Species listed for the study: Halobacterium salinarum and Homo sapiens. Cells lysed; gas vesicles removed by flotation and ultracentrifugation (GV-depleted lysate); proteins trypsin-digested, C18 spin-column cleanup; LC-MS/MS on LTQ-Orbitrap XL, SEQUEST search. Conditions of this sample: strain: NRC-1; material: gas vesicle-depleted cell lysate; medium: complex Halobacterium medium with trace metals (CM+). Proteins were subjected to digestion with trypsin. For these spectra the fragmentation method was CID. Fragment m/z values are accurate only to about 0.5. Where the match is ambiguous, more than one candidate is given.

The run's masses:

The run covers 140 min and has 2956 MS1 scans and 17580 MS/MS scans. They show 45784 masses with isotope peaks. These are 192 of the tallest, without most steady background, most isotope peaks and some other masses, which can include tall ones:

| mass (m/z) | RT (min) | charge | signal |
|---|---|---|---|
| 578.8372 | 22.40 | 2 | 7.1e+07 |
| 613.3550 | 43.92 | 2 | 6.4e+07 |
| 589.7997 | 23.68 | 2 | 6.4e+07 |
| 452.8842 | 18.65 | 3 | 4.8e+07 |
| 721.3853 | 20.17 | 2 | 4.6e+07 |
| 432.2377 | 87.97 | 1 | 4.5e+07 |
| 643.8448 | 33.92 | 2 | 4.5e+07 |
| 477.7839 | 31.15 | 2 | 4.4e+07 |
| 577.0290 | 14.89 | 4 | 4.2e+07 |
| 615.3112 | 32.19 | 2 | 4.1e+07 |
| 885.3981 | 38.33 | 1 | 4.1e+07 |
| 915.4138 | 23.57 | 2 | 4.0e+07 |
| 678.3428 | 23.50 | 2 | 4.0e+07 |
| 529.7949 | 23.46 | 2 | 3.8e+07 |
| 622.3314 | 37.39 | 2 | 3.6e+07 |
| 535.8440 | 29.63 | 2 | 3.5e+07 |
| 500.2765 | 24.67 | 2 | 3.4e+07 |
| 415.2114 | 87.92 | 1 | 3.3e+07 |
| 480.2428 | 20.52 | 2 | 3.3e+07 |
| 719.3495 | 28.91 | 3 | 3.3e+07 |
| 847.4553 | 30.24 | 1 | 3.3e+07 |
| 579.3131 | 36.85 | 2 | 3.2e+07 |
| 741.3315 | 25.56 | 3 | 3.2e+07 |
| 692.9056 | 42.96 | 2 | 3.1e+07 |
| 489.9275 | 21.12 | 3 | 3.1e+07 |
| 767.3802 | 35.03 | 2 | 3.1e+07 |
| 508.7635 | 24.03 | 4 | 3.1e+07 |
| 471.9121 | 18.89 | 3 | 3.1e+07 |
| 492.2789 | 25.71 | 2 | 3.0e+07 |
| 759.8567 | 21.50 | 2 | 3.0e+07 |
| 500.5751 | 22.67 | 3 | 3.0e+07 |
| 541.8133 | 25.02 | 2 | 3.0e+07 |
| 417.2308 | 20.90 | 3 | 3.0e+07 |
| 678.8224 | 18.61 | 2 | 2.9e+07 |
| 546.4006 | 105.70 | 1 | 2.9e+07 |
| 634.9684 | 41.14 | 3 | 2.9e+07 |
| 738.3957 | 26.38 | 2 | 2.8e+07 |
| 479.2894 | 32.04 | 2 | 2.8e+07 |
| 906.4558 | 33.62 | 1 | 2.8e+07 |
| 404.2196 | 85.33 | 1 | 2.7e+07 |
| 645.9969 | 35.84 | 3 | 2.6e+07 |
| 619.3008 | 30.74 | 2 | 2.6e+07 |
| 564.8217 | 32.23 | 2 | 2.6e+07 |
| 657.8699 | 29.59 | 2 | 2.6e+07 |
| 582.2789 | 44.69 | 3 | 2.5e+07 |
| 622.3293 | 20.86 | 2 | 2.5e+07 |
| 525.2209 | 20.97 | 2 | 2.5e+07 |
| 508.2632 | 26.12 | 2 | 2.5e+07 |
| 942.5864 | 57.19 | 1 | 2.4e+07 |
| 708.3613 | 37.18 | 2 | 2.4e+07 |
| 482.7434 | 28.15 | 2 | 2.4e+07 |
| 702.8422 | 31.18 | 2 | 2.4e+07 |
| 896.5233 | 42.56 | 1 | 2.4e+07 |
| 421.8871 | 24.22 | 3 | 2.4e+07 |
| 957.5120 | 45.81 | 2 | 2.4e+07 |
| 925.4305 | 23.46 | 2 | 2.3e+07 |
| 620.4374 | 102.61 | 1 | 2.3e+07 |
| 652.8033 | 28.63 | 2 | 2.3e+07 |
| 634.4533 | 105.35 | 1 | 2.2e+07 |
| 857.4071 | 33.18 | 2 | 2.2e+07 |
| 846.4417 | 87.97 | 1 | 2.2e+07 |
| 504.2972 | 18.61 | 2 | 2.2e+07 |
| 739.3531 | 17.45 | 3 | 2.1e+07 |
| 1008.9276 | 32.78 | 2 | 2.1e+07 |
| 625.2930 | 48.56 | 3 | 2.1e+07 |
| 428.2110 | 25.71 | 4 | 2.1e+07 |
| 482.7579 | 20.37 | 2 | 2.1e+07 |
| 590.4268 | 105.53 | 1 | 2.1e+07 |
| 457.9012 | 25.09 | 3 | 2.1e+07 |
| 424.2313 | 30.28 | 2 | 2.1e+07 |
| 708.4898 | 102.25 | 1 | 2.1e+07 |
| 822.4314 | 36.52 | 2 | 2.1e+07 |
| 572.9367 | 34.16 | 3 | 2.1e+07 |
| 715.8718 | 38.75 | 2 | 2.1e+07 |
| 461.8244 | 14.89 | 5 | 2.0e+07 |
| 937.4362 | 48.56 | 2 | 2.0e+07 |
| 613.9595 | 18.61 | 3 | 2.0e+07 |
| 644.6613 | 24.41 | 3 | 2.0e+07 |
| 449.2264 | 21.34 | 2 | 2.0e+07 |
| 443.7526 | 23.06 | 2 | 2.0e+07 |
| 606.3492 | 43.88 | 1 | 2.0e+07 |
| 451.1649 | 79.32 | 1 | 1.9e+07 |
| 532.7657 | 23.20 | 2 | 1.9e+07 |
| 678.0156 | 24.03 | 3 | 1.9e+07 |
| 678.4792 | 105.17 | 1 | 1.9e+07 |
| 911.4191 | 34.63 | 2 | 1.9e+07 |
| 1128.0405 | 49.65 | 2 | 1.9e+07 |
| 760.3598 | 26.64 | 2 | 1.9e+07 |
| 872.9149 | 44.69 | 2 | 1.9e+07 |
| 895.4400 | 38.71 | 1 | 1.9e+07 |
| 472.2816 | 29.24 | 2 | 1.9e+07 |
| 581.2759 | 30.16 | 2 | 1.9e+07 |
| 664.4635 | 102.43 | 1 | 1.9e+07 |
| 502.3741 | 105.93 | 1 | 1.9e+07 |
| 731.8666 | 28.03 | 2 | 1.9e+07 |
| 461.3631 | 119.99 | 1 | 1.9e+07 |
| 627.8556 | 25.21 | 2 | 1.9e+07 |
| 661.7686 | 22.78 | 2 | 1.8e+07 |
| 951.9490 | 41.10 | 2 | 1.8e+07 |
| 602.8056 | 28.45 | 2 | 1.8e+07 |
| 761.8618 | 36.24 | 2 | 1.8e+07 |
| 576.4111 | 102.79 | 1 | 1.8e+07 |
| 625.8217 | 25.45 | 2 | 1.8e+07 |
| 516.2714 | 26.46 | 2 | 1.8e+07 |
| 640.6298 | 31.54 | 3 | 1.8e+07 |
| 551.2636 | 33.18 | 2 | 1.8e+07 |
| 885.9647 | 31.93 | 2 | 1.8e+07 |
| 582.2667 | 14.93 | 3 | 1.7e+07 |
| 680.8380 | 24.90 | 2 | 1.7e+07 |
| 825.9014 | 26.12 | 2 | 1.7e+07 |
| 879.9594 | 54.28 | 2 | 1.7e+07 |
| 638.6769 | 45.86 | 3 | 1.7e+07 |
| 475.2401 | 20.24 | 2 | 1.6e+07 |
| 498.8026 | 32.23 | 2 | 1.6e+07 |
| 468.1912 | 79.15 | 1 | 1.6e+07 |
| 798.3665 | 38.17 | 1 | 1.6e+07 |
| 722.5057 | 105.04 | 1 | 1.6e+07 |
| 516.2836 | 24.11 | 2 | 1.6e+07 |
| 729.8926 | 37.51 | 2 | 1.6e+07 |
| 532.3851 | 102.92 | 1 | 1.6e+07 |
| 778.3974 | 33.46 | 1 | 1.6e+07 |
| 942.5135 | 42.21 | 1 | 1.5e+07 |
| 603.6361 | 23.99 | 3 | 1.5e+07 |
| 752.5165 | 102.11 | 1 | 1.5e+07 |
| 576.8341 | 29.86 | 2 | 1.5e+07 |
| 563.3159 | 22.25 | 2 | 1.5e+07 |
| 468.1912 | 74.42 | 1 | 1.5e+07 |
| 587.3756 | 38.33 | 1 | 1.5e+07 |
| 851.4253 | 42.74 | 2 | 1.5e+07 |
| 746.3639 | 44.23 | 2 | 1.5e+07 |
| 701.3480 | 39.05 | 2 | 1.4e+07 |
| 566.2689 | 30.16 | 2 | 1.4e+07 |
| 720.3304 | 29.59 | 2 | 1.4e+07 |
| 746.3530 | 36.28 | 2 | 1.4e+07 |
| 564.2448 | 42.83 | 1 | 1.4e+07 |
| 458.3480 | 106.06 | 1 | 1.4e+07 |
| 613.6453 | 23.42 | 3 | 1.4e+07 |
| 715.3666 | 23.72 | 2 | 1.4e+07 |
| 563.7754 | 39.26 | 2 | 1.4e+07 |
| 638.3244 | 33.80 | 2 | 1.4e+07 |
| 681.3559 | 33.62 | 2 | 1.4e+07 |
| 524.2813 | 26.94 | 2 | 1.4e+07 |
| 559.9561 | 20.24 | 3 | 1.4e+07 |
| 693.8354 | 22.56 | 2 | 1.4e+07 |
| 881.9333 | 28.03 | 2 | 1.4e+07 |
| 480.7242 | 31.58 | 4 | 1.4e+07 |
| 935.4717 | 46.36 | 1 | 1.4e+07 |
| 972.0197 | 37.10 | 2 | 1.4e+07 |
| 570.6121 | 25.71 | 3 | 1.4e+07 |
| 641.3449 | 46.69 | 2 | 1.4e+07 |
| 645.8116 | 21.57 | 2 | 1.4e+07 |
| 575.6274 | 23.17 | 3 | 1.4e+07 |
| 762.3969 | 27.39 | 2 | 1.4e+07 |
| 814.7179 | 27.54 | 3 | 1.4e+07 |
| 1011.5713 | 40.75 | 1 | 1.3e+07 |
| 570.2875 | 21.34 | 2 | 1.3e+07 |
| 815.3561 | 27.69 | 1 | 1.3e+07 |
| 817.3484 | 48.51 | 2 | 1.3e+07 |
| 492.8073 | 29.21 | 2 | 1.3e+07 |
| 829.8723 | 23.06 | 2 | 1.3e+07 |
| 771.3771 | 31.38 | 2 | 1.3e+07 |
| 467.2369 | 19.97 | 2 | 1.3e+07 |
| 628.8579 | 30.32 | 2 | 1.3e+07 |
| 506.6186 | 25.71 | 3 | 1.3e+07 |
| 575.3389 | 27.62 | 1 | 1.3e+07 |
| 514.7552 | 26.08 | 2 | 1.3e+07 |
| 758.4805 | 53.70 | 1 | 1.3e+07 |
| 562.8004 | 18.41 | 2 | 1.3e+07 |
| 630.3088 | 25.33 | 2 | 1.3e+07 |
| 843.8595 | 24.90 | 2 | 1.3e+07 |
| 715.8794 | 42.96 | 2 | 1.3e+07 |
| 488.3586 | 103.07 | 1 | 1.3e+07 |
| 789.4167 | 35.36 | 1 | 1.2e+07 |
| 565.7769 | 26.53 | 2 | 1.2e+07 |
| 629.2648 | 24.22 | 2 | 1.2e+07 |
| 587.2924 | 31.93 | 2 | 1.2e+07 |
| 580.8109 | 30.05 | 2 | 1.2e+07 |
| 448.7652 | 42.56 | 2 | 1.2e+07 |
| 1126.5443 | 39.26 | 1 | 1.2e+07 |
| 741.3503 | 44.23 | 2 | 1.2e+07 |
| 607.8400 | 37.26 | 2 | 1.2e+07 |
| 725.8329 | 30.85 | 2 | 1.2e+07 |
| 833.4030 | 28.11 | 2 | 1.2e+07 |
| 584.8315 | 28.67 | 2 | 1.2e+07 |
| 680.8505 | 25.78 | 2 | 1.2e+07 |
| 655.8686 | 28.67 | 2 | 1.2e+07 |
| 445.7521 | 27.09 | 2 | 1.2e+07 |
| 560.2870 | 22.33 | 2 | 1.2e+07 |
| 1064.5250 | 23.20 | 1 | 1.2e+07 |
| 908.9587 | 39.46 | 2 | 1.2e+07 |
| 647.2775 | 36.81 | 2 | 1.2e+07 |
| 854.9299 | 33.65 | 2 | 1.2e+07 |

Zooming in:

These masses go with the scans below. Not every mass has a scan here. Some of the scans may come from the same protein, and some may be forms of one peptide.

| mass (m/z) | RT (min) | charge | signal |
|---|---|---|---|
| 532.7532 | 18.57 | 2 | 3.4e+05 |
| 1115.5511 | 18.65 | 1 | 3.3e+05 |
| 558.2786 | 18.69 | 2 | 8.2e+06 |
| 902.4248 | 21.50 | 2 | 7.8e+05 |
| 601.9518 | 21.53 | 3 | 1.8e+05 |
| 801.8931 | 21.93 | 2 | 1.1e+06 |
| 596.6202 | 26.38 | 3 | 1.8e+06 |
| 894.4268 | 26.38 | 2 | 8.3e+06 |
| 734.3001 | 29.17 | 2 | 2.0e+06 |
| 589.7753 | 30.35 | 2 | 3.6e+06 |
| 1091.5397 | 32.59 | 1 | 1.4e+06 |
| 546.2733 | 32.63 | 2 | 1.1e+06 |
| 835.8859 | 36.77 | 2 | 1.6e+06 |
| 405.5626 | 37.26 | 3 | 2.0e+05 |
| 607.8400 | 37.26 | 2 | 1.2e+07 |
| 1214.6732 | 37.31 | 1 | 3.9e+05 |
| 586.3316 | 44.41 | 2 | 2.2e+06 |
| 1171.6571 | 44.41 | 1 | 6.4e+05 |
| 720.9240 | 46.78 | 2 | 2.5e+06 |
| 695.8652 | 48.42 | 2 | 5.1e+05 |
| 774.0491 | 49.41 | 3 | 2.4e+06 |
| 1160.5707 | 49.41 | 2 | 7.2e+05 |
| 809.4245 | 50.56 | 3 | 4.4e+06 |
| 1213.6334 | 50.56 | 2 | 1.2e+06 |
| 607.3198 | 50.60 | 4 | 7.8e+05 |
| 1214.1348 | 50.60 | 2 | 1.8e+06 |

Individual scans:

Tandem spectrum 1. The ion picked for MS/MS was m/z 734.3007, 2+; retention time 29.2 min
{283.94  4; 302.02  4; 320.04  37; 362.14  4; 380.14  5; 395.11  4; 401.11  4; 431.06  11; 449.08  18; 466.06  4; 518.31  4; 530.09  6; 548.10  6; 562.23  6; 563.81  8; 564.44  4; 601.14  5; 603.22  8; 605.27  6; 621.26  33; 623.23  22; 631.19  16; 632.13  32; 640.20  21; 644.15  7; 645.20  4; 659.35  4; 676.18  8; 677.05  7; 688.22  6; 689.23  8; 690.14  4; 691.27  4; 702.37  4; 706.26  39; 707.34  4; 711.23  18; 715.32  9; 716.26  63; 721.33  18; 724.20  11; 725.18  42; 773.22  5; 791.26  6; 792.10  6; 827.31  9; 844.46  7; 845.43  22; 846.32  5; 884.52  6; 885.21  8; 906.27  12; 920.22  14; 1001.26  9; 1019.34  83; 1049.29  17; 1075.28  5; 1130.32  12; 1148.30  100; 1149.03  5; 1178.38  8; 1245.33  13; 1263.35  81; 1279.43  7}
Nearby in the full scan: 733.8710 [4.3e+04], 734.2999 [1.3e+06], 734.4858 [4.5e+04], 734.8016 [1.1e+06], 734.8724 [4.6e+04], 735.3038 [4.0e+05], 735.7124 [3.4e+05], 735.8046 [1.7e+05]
Annotation: 320.04 -> y2+ +DW | 449.08 -> y3+ +E | 562.23 -> y4+ +I | 792.10 -> y6+ +DD | 920.22 -> y7+ +K | 1049.29 -> y8+ +E | 1178.38 -> y9+ +E | 1279.43 -> y10+ +T | 640.20 -> y10++ | 706.26 -> y11++ +M | 548.10 -> b5+ | 676.18 -> b6+ +K | 791.26 -> b7+ +D | 906.27 -> b8+ +D | 1019.34 -> b9+ +I | 1148.30 -> b10+ +E | 1263.35 -> b11+ +D | 632.13 -> b11++ | 302.02 -> y2-H2O+ | 431.06 -> y3-H2O+ | 631.19 -> y10-H2O++ | 401.11 -> b4-H2O+ | 530.09 -> b5-H2O+ | 773.22 -> b7-H2O+ | 1001.26 -> b9-H2O+ | 1130.32 -> b10-H2O+ | 1245.33 -> b11-H2O+ | 725.18 -> prec-H2O++
Match: GMTEEKDDIEDW
Match probability: 99%
Source protein: Elongation factor 2 (fusA, Q9HM85)

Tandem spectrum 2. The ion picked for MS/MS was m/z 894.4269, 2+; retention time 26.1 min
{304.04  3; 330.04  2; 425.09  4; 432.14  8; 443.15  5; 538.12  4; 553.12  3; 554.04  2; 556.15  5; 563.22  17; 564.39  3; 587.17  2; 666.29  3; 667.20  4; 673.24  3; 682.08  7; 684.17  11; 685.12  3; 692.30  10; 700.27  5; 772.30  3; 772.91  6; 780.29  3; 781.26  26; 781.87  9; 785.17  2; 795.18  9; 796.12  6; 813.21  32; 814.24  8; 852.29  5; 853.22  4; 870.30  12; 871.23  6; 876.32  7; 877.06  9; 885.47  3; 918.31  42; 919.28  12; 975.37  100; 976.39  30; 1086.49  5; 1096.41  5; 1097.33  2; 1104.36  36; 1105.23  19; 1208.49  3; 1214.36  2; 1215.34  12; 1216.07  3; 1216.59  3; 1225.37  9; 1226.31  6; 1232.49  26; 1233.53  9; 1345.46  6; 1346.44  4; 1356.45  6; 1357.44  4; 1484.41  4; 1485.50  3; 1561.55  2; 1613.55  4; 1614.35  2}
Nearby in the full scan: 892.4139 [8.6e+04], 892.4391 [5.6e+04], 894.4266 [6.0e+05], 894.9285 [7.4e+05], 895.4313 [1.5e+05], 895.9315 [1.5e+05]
Annotation: 304.04 -> y2+ +ER | 432.14 -> y3+ +Q | 563.22 -> y4+ +M | 692.30 -> y5+ +E | 918.31 -> y7+ +PE | 975.37 -> y8+ +G | 1104.36 -> y9+ +E | 1232.49 -> y10+ +Q | 1345.46 -> y11+ +L | 673.24 -> y11++ | 1561.55 -> y13+ +SE | 781.26 -> y13++ | 443.15 -> b4+ | 556.15 -> b5+ +L | 684.17 -> b6+ +Q | 813.21 -> b7+ +E | 870.30 -> b8+ +G | 1096.41 -> b10+ +PE | 1225.37 -> b11+ +E | 1356.45 -> b12+ +M | 1484.41 -> b13+ +Q | 1613.55 -> b14+ +E | 1086.49 -> y9-H2O+ | 1214.36 -> y10-H2O+ | 1215.34 -> y10-NH3+ | 425.09 -> b4-H2O+ | 538.12 -> b5-H2O+ | 666.29 -> b6-H2O+ | 667.20 -> b6-NH3+ | 795.18 -> b7-H2O+ | 852.29 -> b8-H2O+ | 1208.49 -> b11-NH3+ | 885.47 -> prec-H2O++ | 564.39 -> y4+ iso1 | 685.12 -> b6+ iso1 | 814.24 -> b7+ iso1 | 871.23 -> b8+ iso1 | 919.28 -> y7+ iso1 | 976.39 -> y8+ iso1 | 1097.33 -> b10+ iso1 | 1105.23 -> y9+ iso1 | 1226.31 -> b11+ iso1 | 1233.53 -> y10+ iso1 | 1346.44 -> y11+ iso1 | 1357.44 -> b12+ iso1 | 1485.50 -> b13+ iso1 | 1614.35 -> b14+ iso1
Match: LISELQEGPEEMQER
Match probability: 99%
Source protein: Elongation factor 2 (fusA, Q9HM85)

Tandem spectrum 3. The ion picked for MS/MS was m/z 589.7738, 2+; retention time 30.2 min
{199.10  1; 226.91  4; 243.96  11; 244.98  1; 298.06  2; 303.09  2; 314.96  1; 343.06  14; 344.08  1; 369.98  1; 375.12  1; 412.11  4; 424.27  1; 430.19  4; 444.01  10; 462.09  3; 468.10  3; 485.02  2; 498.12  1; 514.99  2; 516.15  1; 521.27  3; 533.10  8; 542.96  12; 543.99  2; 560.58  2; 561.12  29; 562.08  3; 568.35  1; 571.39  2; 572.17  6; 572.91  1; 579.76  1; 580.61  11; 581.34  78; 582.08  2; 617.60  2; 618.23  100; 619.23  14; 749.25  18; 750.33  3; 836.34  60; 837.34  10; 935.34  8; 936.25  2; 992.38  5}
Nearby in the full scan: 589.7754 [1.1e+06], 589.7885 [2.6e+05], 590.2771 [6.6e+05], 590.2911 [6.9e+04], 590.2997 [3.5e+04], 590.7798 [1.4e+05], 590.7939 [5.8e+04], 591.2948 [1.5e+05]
Annotation: 303.09 -> y2+ +QR | 521.27 -> y4+ +SM | 618.23 -> y5+ +P | 749.25 -> y6+ +M | 836.34 -> y7+ +S | 935.34 -> y8+ +V | 468.10 -> y8++ | 992.38 -> y9+ +G | 243.96 -> b2+ +WG | 343.06 -> b3+ +V | 430.19 -> b4+ +S | 561.12 -> b5+ +M | 412.11 -> b4-H2O+ | 533.10 -> a5+ | 580.61 -> prec-H2O++ | 562.08 -> b5+ iso1 | 619.23 -> y5+ iso1 | 750.33 -> y6+ iso1 | 837.34 -> y7+ iso1 | 936.25 -> y8+ iso1
Match: WGVSMPSMQR
Match probability: 99%
Source protein: Elongation factor 2 (fusA, Q9HM85)

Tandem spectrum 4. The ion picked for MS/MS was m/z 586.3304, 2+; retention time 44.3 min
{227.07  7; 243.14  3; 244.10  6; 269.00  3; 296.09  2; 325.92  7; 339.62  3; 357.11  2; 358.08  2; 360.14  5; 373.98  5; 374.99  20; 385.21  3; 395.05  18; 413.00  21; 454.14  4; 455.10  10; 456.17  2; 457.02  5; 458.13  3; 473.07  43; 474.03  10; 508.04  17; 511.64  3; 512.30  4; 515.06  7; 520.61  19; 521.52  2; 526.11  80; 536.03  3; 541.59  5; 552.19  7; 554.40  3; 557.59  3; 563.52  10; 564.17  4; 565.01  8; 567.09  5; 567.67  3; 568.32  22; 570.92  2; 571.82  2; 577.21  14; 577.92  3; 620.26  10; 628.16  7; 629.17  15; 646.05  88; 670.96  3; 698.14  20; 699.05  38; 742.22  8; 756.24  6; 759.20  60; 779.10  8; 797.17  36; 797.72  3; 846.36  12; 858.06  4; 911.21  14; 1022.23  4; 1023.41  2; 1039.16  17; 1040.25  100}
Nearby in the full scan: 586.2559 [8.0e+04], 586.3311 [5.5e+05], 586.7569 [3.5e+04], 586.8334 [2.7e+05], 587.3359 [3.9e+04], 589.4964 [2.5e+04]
Annotation: 374.99 -> y3+ +NEL | 474.03 -> y4+ +V | 646.05 -> y6+ +GD | 759.20 -> y7+ +I | 227.07 -> b2+ +LL | 413.00 -> b4+ +SV | 526.11 -> b5+ +I | 698.14 -> b7+ +GD | 797.17 -> b8+ +V | 911.21 -> b9+ +N | 1040.25 -> b10+ +E | 457.02 -> y4-NH3+ | 628.16 -> y6-H2O+ | 742.22 -> y7-NH3+ | 296.09 -> b3-H2O+ | 395.05 -> b4-H2O+ | 508.04 -> b5-H2O+ | 1022.23 -> b10-H2O+ | 577.21 -> prec-H2O++
Match: LLSVIGDVNEL
Match probability: 99%
Source protein: Elongation factor 2 (fusA, Q9HM85)

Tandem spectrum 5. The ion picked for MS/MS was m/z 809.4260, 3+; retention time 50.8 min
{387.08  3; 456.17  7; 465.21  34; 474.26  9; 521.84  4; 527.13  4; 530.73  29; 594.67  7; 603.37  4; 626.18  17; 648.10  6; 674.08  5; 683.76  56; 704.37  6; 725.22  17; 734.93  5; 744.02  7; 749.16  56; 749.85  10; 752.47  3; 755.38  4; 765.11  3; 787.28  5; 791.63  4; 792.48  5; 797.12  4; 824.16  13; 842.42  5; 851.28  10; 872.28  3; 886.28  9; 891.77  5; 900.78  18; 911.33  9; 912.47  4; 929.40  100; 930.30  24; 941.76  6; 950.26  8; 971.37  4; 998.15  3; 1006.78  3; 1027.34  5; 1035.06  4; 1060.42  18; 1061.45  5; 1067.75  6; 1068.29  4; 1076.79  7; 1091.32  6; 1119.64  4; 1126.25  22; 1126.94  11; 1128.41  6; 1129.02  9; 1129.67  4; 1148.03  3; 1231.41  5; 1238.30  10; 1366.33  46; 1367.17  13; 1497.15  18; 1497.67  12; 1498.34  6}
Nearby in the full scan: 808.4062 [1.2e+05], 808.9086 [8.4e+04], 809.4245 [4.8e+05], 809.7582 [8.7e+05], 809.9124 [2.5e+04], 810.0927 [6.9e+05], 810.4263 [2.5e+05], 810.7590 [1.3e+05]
Annotation: 474.26 -> y4+ | 603.37 -> y5+ +E | 704.37 -> y6+ +T | 929.40 -> y8+ +PQ | 465.21 -> y8++ | 1060.42 -> y9+ +M | 530.73 -> y9++ | 594.67 -> y11++ +GA | 851.28 -> y16++ | 900.78 -> y17++ +V | 1129.02 -> y22++ | 527.13 -> b6+ | 626.18 -> b7+ +V | 725.22 -> b8+ +V | 824.16 -> b9+ +V | 1238.30 -> b13+ | 1366.33 -> b15+ +GA | 683.76 -> b15++ | 1497.67 -> b16+ +M | 749.16 -> b16++ | 1027.34 -> b21++ | 1126.25 -> b23++ +VV | 456.17 -> y4-H2O+ | 911.33 -> y8-H2O+ or a10+ | 930.30 -> y8+ iso1 | 1061.45 -> y9+ iso1 | 1367.17 -> b15+ iso1
Match: AVDGALVVVDAVEGAMPQTETVVR
Match probability: 99%
Source protein: Elongation factor 2 (fusA, Q9HM85)

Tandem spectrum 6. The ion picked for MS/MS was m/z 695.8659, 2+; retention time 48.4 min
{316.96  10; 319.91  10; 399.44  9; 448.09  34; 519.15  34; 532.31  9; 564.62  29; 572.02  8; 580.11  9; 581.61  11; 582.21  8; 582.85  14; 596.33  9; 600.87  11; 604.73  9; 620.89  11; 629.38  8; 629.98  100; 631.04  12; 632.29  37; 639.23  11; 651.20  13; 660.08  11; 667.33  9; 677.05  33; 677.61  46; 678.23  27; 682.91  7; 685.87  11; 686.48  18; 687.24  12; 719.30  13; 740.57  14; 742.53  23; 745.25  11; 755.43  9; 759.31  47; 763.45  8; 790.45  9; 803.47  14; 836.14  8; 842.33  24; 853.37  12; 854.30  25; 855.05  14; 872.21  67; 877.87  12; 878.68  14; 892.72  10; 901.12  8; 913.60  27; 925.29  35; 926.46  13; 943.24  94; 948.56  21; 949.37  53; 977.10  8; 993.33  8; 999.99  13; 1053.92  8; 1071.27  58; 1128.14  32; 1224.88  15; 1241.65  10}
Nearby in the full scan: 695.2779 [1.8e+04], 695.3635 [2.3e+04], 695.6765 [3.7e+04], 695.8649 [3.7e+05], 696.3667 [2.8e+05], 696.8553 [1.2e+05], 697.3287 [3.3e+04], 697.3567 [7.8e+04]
Annotation: 319.91 -> y3+ +GMI | 448.09 -> y5+ +GA | 519.15 -> y6+ +A | 632.29 -> y7+ +L | 745.25 -> y8+ +L | 532.31 -> b5+ | 759.31 -> b7+ +NL | 872.21 -> b8+ +L | 943.24 -> b9+ +A | 1071.27 -> b11+ +GA | 842.33 -> y9-NH3+ | 854.30 -> b8-H2O+ | 925.29 -> b9-H2O+ | 926.46 -> b9-H2O+ iso1
Match: TTLTDNLLAGAGMI
Match probability: 99%
Source protein: Elongation factor 2 (fusA, Q9HM85)

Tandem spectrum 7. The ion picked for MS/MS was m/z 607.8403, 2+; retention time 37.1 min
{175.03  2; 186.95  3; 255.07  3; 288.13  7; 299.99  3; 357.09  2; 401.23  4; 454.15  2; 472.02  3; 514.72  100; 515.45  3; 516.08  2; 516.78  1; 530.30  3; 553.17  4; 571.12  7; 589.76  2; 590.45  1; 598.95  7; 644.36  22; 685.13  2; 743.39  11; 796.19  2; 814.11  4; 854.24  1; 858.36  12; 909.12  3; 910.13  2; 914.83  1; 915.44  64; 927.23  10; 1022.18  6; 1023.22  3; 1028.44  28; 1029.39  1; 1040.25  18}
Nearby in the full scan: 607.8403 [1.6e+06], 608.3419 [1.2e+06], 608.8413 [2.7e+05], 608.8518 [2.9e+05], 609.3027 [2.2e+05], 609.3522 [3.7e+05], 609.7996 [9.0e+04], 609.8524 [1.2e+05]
Annotation: 175.03 -> y1+ +R | 288.13 -> y2+ +I | 401.23 -> y3+ +L | 530.30 -> y4+ +E | 644.36 -> y5+ +N | 743.39 -> y6+ +V | 858.36 -> y7+ +D | 915.44 -> y8+ +G | 1028.44 -> y9+ +I | 514.72 -> y9++ | 186.95 -> b2+ +SV | 299.99 -> b3+ +I | 357.09 -> b4+ +G | 472.02 -> b5+ +D | 571.12 -> b6+ +V | 685.13 -> b7+ +N | 814.11 -> b8+ +E | 927.23 -> b9+ +L | 1040.25 -> b10+ +I | 553.17 -> b6-H2O+ | 598.95 -> prec-H2O++ | 1029.39 -> y9+ iso1
Match: SVIGDVNELIR
Match probability: 99%
Source protein: Elongation factor 2 (fusA, Q9HM85)

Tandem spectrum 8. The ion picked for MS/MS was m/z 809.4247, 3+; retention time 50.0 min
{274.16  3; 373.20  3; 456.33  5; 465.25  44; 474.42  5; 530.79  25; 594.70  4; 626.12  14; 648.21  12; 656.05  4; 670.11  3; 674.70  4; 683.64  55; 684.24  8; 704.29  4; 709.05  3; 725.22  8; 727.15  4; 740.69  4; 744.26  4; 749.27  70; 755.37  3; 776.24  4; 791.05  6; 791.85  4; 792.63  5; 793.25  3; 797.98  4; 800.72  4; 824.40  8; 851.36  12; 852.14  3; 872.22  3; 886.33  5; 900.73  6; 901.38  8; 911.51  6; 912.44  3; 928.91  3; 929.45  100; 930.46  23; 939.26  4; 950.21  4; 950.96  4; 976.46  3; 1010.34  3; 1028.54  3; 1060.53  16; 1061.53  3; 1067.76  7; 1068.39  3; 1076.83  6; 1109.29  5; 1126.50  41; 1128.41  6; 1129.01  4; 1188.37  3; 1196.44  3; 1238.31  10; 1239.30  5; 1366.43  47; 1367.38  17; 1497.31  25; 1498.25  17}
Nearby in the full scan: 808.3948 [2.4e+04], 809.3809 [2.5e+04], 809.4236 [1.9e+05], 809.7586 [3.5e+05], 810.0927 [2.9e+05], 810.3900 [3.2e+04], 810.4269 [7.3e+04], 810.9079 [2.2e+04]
The same precursor as scan 5. Shared peaks include that scan's y6+, y8+, y8++, y9+, y9++, y11++, y16++ and y17++.
Annotation: 274.16 -> y2+ +VR | 373.20 -> y3+ +V | 704.29 -> y6+ +TET | 929.45 -> y8+ +PQ | 465.25 -> y8++ | 1060.53 -> y9+ +M | 530.79 -> y9++ | 1188.37 -> y11+ +GA | 594.70 -> y11++ | 744.26 -> y14++ +AVE | 851.36 -> y16++ +VD | 900.73 -> y17++ +V | 950.21 -> y18++ +V | 1128.41 -> y22++ | 626.12 -> b7+ | 725.22 -> b8+ +V | 824.40 -> b9+ +V | 939.26 -> b10+ +D | 1010.34 -> b11+ +A | 1109.29 -> b12+ +V | 1238.31 -> b13+ +E | 648.21 -> b14++ +G | 1366.43 -> b15+ +A | 683.64 -> b15++ | 1497.31 -> b16+ +M | 749.27 -> b16++ | 797.98 -> b17++ +P | 1076.83 -> b22++ | 1126.50 -> b23++ +V | 674.70 -> b15-H2O++ | 930.46 -> y8+ iso1 | 1061.53 -> y9+ iso1 | 1239.30 -> b13+ iso1 | 1367.38 -> b15+ iso1 | 1498.25 -> b16+ iso1
Match: AVDGALVVVDAVEGAMPQTETVVR
Match probability: 99%
Source protein: Elongation factor 2 (fusA, Q9HM85)

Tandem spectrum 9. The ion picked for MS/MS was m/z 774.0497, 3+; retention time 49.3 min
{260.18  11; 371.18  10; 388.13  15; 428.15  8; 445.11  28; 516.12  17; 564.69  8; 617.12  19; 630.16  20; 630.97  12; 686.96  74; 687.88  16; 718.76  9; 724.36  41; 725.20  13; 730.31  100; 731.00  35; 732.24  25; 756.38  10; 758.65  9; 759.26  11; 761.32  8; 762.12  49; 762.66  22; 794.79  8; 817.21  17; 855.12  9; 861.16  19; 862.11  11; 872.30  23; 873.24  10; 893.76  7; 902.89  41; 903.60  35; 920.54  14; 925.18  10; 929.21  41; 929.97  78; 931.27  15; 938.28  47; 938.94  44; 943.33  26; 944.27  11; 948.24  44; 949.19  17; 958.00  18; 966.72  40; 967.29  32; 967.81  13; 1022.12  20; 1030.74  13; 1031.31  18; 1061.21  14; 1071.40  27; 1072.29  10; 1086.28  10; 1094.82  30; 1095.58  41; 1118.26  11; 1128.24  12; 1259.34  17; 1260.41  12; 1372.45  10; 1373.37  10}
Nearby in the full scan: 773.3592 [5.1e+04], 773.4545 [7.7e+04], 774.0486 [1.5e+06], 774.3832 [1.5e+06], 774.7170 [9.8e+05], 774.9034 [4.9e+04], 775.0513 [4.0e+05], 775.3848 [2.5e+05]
Against scan 6, this peptide measures about 929.41 Da heavier. The peaks in common include that scan's b7+, b8+, b9+ and b11+.
Annotation: 388.13 -> y3+ +QQL | 445.11 -> y4+ +G | 516.12 -> y5+ +A | 617.12 -> y6+ +T | 732.24 -> y7+ +D | 861.16 -> y8+ +E | 948.24 -> y9+ +S | 1061.21 -> y10+ +I | 759.26 -> b7+ | 872.30 -> b8+ +L | 943.33 -> b9+ +A | 1071.40 -> b11+ +GA | 564.69 -> b12++ +G | 1259.34 -> b13+ +M | 630.16 -> b13++ | 1372.45 -> b14+ +I | 686.96 -> b14++ | 730.31 -> b15++ +S | 794.79 -> b16++ +E | 902.89 -> b18++ +DT | 938.28 -> b19++ +A | 966.72 -> b20++ +G | 1031.31 -> b21++ +Q | 1094.82 -> b22++ +Q | 428.15 -> y4-NH3+ | 931.27 -> y9-NH3+ | 893.76 -> b18-H2O++ | 929.21 -> b19-H2O++ | 958.00 -> b20-H2O++ | 862.11 -> y8+ iso1 | 873.24 -> b8+ iso1 | 944.27 -> b9+ iso1 | 949.19 -> y9+ iso1 | 1072.29 -> b11+ iso1 | 1260.41 -> b13+ iso1 | 1373.37 -> b14+ iso1
Match: TTLTDNLLAGAGMISEDTAGQQL
Match probability: 99%
Source protein: Elongation factor 2 (fusA, Q9HM85)

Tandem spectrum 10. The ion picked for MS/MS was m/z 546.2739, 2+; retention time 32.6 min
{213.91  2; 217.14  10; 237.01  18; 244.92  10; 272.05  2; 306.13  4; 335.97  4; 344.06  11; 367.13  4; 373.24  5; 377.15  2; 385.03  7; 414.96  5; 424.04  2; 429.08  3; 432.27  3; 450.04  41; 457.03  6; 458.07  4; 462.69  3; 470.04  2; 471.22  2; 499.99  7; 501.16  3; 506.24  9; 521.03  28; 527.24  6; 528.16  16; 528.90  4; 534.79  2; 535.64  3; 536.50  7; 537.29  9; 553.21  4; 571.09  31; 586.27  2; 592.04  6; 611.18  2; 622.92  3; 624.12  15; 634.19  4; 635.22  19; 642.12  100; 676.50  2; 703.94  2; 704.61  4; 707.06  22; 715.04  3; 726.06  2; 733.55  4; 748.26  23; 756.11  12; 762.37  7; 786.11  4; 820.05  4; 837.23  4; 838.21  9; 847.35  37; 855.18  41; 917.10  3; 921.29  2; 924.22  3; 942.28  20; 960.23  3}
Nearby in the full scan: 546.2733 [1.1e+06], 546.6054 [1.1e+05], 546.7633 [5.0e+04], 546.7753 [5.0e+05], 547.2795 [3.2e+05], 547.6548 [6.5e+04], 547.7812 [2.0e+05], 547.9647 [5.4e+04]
Annotation: 237.01 -> y2+ +SM | 335.97 -> y3+ +V | 450.04 -> y4+ +N | 521.03 -> y5+ +A | 592.04 -> y6+ +A | 707.06 -> y7+ +D | 272.05 -> b3+ +GIT | 385.03 -> b4+ +I | 499.99 -> b5+ +D | 571.09 -> b6+ +A | 642.12 -> b7+ +A | 756.11 -> b8+ +N | 855.18 -> b9+ +V | 942.28 -> b10+ +S | 367.13 -> b4-H2O+ | 624.12 -> b7-H2O+ | 837.23 -> b9-H2O+ | 838.21 -> b9-NH3+ | 924.22 -> b10-H2O+ | 537.29 -> prec-H2O++ | 501.16 -> b5+ iso1
Match: GITIDAANVSM
Match probability: 99%
Source protein: Elongation factor 2 (fusA, Q9HM85)

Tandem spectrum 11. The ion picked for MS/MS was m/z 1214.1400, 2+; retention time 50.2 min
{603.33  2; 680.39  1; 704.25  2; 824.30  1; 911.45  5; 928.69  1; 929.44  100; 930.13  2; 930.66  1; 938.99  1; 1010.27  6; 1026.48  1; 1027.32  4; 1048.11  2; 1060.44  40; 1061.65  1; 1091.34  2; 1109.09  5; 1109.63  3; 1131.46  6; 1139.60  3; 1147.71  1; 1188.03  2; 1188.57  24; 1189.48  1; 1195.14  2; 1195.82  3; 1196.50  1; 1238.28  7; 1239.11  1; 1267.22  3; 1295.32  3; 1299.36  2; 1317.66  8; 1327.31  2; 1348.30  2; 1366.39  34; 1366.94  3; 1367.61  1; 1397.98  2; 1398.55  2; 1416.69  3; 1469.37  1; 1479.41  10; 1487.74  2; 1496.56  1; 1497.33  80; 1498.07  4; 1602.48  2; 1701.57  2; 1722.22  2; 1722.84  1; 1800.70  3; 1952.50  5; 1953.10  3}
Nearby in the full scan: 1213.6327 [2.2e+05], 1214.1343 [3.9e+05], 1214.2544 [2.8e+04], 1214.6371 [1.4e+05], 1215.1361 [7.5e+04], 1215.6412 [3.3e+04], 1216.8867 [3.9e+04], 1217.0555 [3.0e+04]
Annotation: 929.44 -> y8+ | 1060.44 -> y9+ +M | 1131.46 -> y10+ +A | 1188.57 -> y11+ +G | 1317.66 -> y12+ +E | 1416.69 -> y13+ +V | 1487.74 -> y14+ +A | 1602.48 -> y15+ +D | 1800.70 -> y17+ +VV | 1010.27 -> b11+ | 1109.63 -> b12+ +V | 1366.39 -> b15+ +EGA | 1497.33 -> b16+ +M | 1953.10 -> b20+ | 1479.41 -> b16-H2O+ | 1189.48 -> y11+ iso1
Match: AVDGALVVVDAVEGAMPQTETVVR isolated at M+1
Match probability: 99%
Source protein: Elongation factor 2 (fusA, Q9HM85)

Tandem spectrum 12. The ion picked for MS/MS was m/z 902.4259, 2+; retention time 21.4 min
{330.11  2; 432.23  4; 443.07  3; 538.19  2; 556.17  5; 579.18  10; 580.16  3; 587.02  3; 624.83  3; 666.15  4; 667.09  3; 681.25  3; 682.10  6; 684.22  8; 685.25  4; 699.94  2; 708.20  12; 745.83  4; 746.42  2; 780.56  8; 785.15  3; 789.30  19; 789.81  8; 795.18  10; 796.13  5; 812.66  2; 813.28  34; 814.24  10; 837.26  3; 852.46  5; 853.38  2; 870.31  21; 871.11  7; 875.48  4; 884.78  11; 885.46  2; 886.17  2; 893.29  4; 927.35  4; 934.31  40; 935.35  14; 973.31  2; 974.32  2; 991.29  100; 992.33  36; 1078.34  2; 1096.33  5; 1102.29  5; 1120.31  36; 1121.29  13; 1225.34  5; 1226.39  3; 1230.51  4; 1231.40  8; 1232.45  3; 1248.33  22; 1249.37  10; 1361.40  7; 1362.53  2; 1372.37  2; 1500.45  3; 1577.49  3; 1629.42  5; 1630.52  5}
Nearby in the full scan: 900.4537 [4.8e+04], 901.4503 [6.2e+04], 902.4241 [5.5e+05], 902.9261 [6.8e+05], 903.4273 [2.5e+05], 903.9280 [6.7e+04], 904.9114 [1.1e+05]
Relative to scan 2, the neutral mass is about 16.00 Da heavier. The peaks in common include scan 2's b4+, b5+, b6+, b7+, b8+, b10+, b11+ and y3+. Shifted by that mass: scan 2's b12+ to 1372.37, b13+ to 1500.45, y4+ to 579.18, y5+ to 708.20, y7+ to 934.31.
Annotation: 432.23 -> y3+ +QER | 579.18 -> y4+ +M(ox) | 708.20 -> y5+ +E | 837.26 -> y6+ +E | 934.31 -> y7+ +P | 991.29 -> y8+ +G | 1120.31 -> y9+ +E | 1248.33 -> y10+ +Q | 624.83 -> y10++ | 1361.40 -> y11+ +L | 681.25 -> y11++ | 745.83 -> y12++ +E | 1577.49 -> y13+ +S | 789.30 -> y13++ | 443.07 -> b4+ | 556.17 -> b5+ +L | 684.22 -> b6+ +Q | 813.28 -> b7+ +E | 870.31 -> b8+ +G | 1096.33 -> b10+ +PE | 1225.34 -> b11+ +E | 1372.37 -> b12+ +M(ox) | 1500.45 -> b13+ +Q | 973.31 -> y8-H2O+ | 1102.29 -> y9-H2O+ | 1230.51 -> y10-H2O+ | 1231.40 -> y10-NH3+ | 538.19 -> b5-H2O+ | 666.15 -> b6-H2O+ | 795.18 -> b7-H2O+ | 1078.34 -> b10-H2O+ | 893.29 -> prec-H2O++ | 580.16 -> y4+ iso1 | 685.25 -> b6+ iso1 | 796.13 -> b7-H2O+ iso1 | 814.24 -> b7+ iso1 | 935.35 -> y7+ iso1 | 992.33 -> y8+ iso1 | 1121.29 -> y9+ iso1 | 1226.39 -> b11+ iso1 | 1232.45 -> y10-NH3+ iso1 | 1249.37 -> y10+ iso1 | 1362.53 -> y11+ iso1
Match: LISELQEGPEEM(ox)QER
Match probability: 99%
Source protein: Elongation factor 2 (fusA, Q9HM85)

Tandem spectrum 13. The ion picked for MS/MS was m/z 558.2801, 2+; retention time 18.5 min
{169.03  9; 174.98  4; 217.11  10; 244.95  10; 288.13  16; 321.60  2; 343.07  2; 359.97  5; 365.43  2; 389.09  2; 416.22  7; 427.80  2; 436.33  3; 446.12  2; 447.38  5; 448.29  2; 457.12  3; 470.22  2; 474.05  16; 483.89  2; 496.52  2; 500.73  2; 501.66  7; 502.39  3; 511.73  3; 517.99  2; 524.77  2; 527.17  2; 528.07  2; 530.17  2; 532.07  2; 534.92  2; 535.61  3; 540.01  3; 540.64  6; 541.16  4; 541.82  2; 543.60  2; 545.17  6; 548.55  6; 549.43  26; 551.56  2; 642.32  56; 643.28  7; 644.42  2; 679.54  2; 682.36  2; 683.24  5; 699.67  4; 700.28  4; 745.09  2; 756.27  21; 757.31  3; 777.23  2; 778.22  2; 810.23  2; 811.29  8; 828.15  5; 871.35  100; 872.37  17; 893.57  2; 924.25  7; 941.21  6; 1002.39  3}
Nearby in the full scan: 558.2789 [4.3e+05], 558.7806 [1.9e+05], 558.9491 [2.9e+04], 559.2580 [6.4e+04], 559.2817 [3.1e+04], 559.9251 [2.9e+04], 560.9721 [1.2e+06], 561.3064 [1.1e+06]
Annotation: 174.98 -> y1+ +R | 288.13 -> y2+ +I | 416.22 -> y3+ +Q | 545.17 -> y4+ +E | 642.32 -> y5+ +P | 756.27 -> y6+ +N | 871.35 -> y7+ +D | 436.33 -> y7++ | 1002.39 -> y8+ +M | 501.66 -> y8++ | 244.95 -> b2+ +LM | 359.97 -> b3+ +D | 474.05 -> b4+ +N | 700.28 -> b6+ +PE | 828.15 -> b7+ +Q | 941.21 -> b8+ +I | 527.17 -> y4-H2O+ | 457.12 -> b4-NH3+ | 683.24 -> b6-NH3+ | 811.29 -> b7-NH3+ | 924.25 -> b8-NH3+ | 217.11 -> a2+ | 446.12 -> a4+ | 549.43 -> prec-H2O++ | 643.28 -> y5+ iso1 | 757.31 -> y6+ iso1 | 872.37 -> y7+ iso1
Match: LMDNPEQIR
Match probability: 99%
Source protein: Elongation factor 2 (fusA, Q9HM85)

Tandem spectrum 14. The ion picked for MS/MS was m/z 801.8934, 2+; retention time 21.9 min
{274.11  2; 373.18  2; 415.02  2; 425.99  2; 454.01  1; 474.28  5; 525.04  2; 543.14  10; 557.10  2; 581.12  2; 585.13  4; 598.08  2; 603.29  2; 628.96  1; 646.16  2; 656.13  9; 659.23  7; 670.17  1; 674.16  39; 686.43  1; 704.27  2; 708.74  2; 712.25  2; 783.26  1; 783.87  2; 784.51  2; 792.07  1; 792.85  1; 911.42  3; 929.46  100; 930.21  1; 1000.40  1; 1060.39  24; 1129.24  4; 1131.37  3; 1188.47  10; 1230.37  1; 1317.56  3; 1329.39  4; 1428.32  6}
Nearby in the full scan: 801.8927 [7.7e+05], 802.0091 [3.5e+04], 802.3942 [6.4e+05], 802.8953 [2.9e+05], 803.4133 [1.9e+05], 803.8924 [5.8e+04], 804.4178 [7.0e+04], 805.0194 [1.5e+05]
Relative to scan 8, this peptide measures about 823.48 Da lighter. Recurring here: that scan's y2+, y3+, y6+, y8+, y9+ and y11+. Moved by the same mass: that scan's b13+ to 415.02 (b4+ here), b15+ to 543.14 (b6+ here), b16+ to 674.16 (b7+ here).
Annotation: 274.11 -> y2+ +VR | 373.18 -> y3+ +V | 474.28 -> y4+ +T | 603.29 -> y5+ +E | 704.27 -> y6+ +T | 929.46 -> y8+ +PQ | 1060.39 -> y9+ +M | 1131.37 -> y10+ +A | 1188.47 -> y11+ +G | 1317.56 -> y12+ +E | 659.23 -> y12++ | 708.74 -> y13++ +V | 415.02 -> b4+ | 543.14 -> b6+ +GA | 674.16 -> b7+ +M | 1000.40 -> b10+ +PQT | 1129.24 -> b11+ +E | 1230.37 -> b12+ +T | 1329.39 -> b13+ +V | 585.13 -> y5-H2O+ | 911.42 -> y8-H2O+ | 557.10 -> y10-H2O++ | 525.04 -> b6-H2O+ | 656.13 -> b7-H2O+ | 646.16 -> a7+
Match: DAVEGAMPQTETVVR
Match probability: 99%
Source protein: Elongation factor 2 (fusA, Q9HM85)

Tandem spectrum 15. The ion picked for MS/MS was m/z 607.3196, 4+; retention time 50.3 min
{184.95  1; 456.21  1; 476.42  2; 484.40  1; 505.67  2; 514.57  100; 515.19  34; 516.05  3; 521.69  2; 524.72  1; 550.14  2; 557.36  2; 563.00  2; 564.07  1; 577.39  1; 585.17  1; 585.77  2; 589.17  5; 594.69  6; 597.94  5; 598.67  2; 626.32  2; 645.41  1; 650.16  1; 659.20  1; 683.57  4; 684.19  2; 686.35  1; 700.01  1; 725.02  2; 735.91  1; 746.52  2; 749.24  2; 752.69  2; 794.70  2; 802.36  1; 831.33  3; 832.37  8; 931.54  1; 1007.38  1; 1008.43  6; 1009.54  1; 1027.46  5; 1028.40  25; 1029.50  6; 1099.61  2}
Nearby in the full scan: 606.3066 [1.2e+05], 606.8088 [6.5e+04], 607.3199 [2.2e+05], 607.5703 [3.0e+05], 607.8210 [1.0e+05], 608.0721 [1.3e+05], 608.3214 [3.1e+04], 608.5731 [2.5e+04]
Same neutral mass as scan 8, at another charge and at about the same time. Recurring here: that scan's b7+, b16++ and y11++.
Annotation: 832.37 -> y7+ | 594.69 -> y11++ | 626.32 -> b7+ | 749.24 -> b16++ | 1027.46 -> b21++
Match: AVDGALVVVDAVEGAMPQTETVVR
Match probability: 90%
Source protein: Elongation factor 2 (fusA, Q9HM85)

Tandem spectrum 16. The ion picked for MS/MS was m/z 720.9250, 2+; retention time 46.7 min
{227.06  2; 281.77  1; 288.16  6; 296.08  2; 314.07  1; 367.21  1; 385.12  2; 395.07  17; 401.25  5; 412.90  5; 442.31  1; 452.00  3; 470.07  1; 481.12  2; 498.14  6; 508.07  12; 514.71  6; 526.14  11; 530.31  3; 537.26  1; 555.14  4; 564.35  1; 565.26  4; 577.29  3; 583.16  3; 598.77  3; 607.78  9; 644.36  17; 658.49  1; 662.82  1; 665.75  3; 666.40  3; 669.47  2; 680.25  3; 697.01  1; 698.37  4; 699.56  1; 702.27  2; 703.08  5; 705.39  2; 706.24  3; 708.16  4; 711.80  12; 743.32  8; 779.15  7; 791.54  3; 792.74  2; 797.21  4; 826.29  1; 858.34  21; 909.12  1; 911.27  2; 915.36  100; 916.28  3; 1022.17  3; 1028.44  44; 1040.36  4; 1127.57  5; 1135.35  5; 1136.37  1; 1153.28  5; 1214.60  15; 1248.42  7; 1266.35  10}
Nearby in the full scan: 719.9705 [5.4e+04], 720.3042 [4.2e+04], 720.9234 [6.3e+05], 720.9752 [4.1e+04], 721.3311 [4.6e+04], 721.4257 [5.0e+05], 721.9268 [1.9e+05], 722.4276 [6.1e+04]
Compared with scan 7, this peptide measures about 226.17 Da heavier. Recurring here: that scan's y3+, y4+, y5+, y6+, y7+, y8+, y9+ and y9++. Shifted by that mass: that scan's b3+ to 526.14 (b5+ here), b4+ to 583.16 (b6+ here), b5+ to 698.37 (b7+ here), b6+ to 797.21 (b8+ here), b7+ to 911.27 (b9+ here).
Annotation: 288.16 -> y2+ +IR | 401.25 -> y3+ +L | 530.31 -> y4+ +E | 644.36 -> y5+ +N | 743.32 -> y6+ +V | 858.34 -> y7+ +D | 915.36 -> y8+ +G | 1028.44 -> y9+ +I | 514.71 -> y9++ | 1127.57 -> y10+ +V | 1214.60 -> y11+ +S | 607.78 -> y11++ | 526.14 -> b5+ | 583.16 -> b6+ +G | 698.37 -> b7+ +D | 797.21 -> b8+ +V | 911.27 -> b9+ +N | 1040.36 -> b10+ +E | 1266.35 -> b12+ +LI | 296.08 -> b3-H2O+ | 395.07 -> b4-H2O+ | 508.07 -> b5-H2O+ | 565.26 -> b6-H2O+ | 680.25 -> b7-H2O+ | 498.14 -> a5+ | 711.80 -> prec-H2O++ | 699.56 -> b7+ iso1 | 916.28 -> y8+ iso1
Match: LLSVIGDVNELIR
Match probability: 99%
Source protein: Elongation factor 2 (fusA, Q9HM85)

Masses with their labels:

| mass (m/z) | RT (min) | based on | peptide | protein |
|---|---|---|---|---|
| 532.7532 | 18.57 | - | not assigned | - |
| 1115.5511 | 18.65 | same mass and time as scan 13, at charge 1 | LMDNPEQIR | fusA |
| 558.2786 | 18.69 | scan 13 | LMDNPEQIR | fusA |
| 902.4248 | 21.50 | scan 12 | LISELQEGPEEM(ox)QER | fusA |
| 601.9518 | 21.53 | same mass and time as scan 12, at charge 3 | LISELQEGPEEM(ox)QER | fusA |
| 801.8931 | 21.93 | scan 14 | DAVEGAMPQTETVVR | fusA |
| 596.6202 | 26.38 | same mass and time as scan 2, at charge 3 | LISELQEGPEEMQER | fusA |
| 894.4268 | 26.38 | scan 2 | LISELQEGPEEMQER | fusA |
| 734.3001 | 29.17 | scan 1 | GMTEEKDDIEDW | fusA |
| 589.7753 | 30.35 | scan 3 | WGVSMPSMQR | fusA |
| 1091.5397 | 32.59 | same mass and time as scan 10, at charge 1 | GITIDAANVSM | fusA |
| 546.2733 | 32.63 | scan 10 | GITIDAANVSM | fusA |
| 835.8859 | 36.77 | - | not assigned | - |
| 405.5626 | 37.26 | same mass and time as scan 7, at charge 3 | SVIGDVNELIR | fusA |
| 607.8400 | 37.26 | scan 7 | SVIGDVNELIR | fusA |
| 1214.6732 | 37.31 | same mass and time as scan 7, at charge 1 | SVIGDVNELIR | fusA |
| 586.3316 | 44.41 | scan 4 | LLSVIGDVNEL | fusA |
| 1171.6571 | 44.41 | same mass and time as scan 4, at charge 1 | LLSVIGDVNEL | fusA |
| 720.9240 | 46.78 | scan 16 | LLSVIGDVNELIR | fusA |
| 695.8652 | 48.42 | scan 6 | TTLTDNLLAGAGMI | fusA |
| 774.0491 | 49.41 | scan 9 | TTLTDNLLAGAGMISEDTAGQQL | fusA |
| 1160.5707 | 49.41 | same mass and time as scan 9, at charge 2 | TTLTDNLLAGAGMISEDTAGQQL | fusA |
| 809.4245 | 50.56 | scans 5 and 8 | AVDGALVVVDAVEGAMPQTETVVR | fusA |
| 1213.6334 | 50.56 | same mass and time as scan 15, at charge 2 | AVDGALVVVDAVEGAMPQTETVVR | fusA |
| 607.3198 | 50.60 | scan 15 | AVDGALVVVDAVEGAMPQTETVVR | fusA |
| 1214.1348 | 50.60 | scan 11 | AVDGALVVVDAVEGAMPQTETVVR isolated at M+1 | fusA |

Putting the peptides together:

- Scans 1, 2, 3, 4, 5, 6, 7, 8, 9, 10, 11, 12, 13, 14, 15 and 16: 12 peptides of Elongation factor 2 (fusA, Q9HM85). These scans cover residues 14-22, 35-57, 69-79, 111-134, 153-192 and 210-219 of its 728 residues.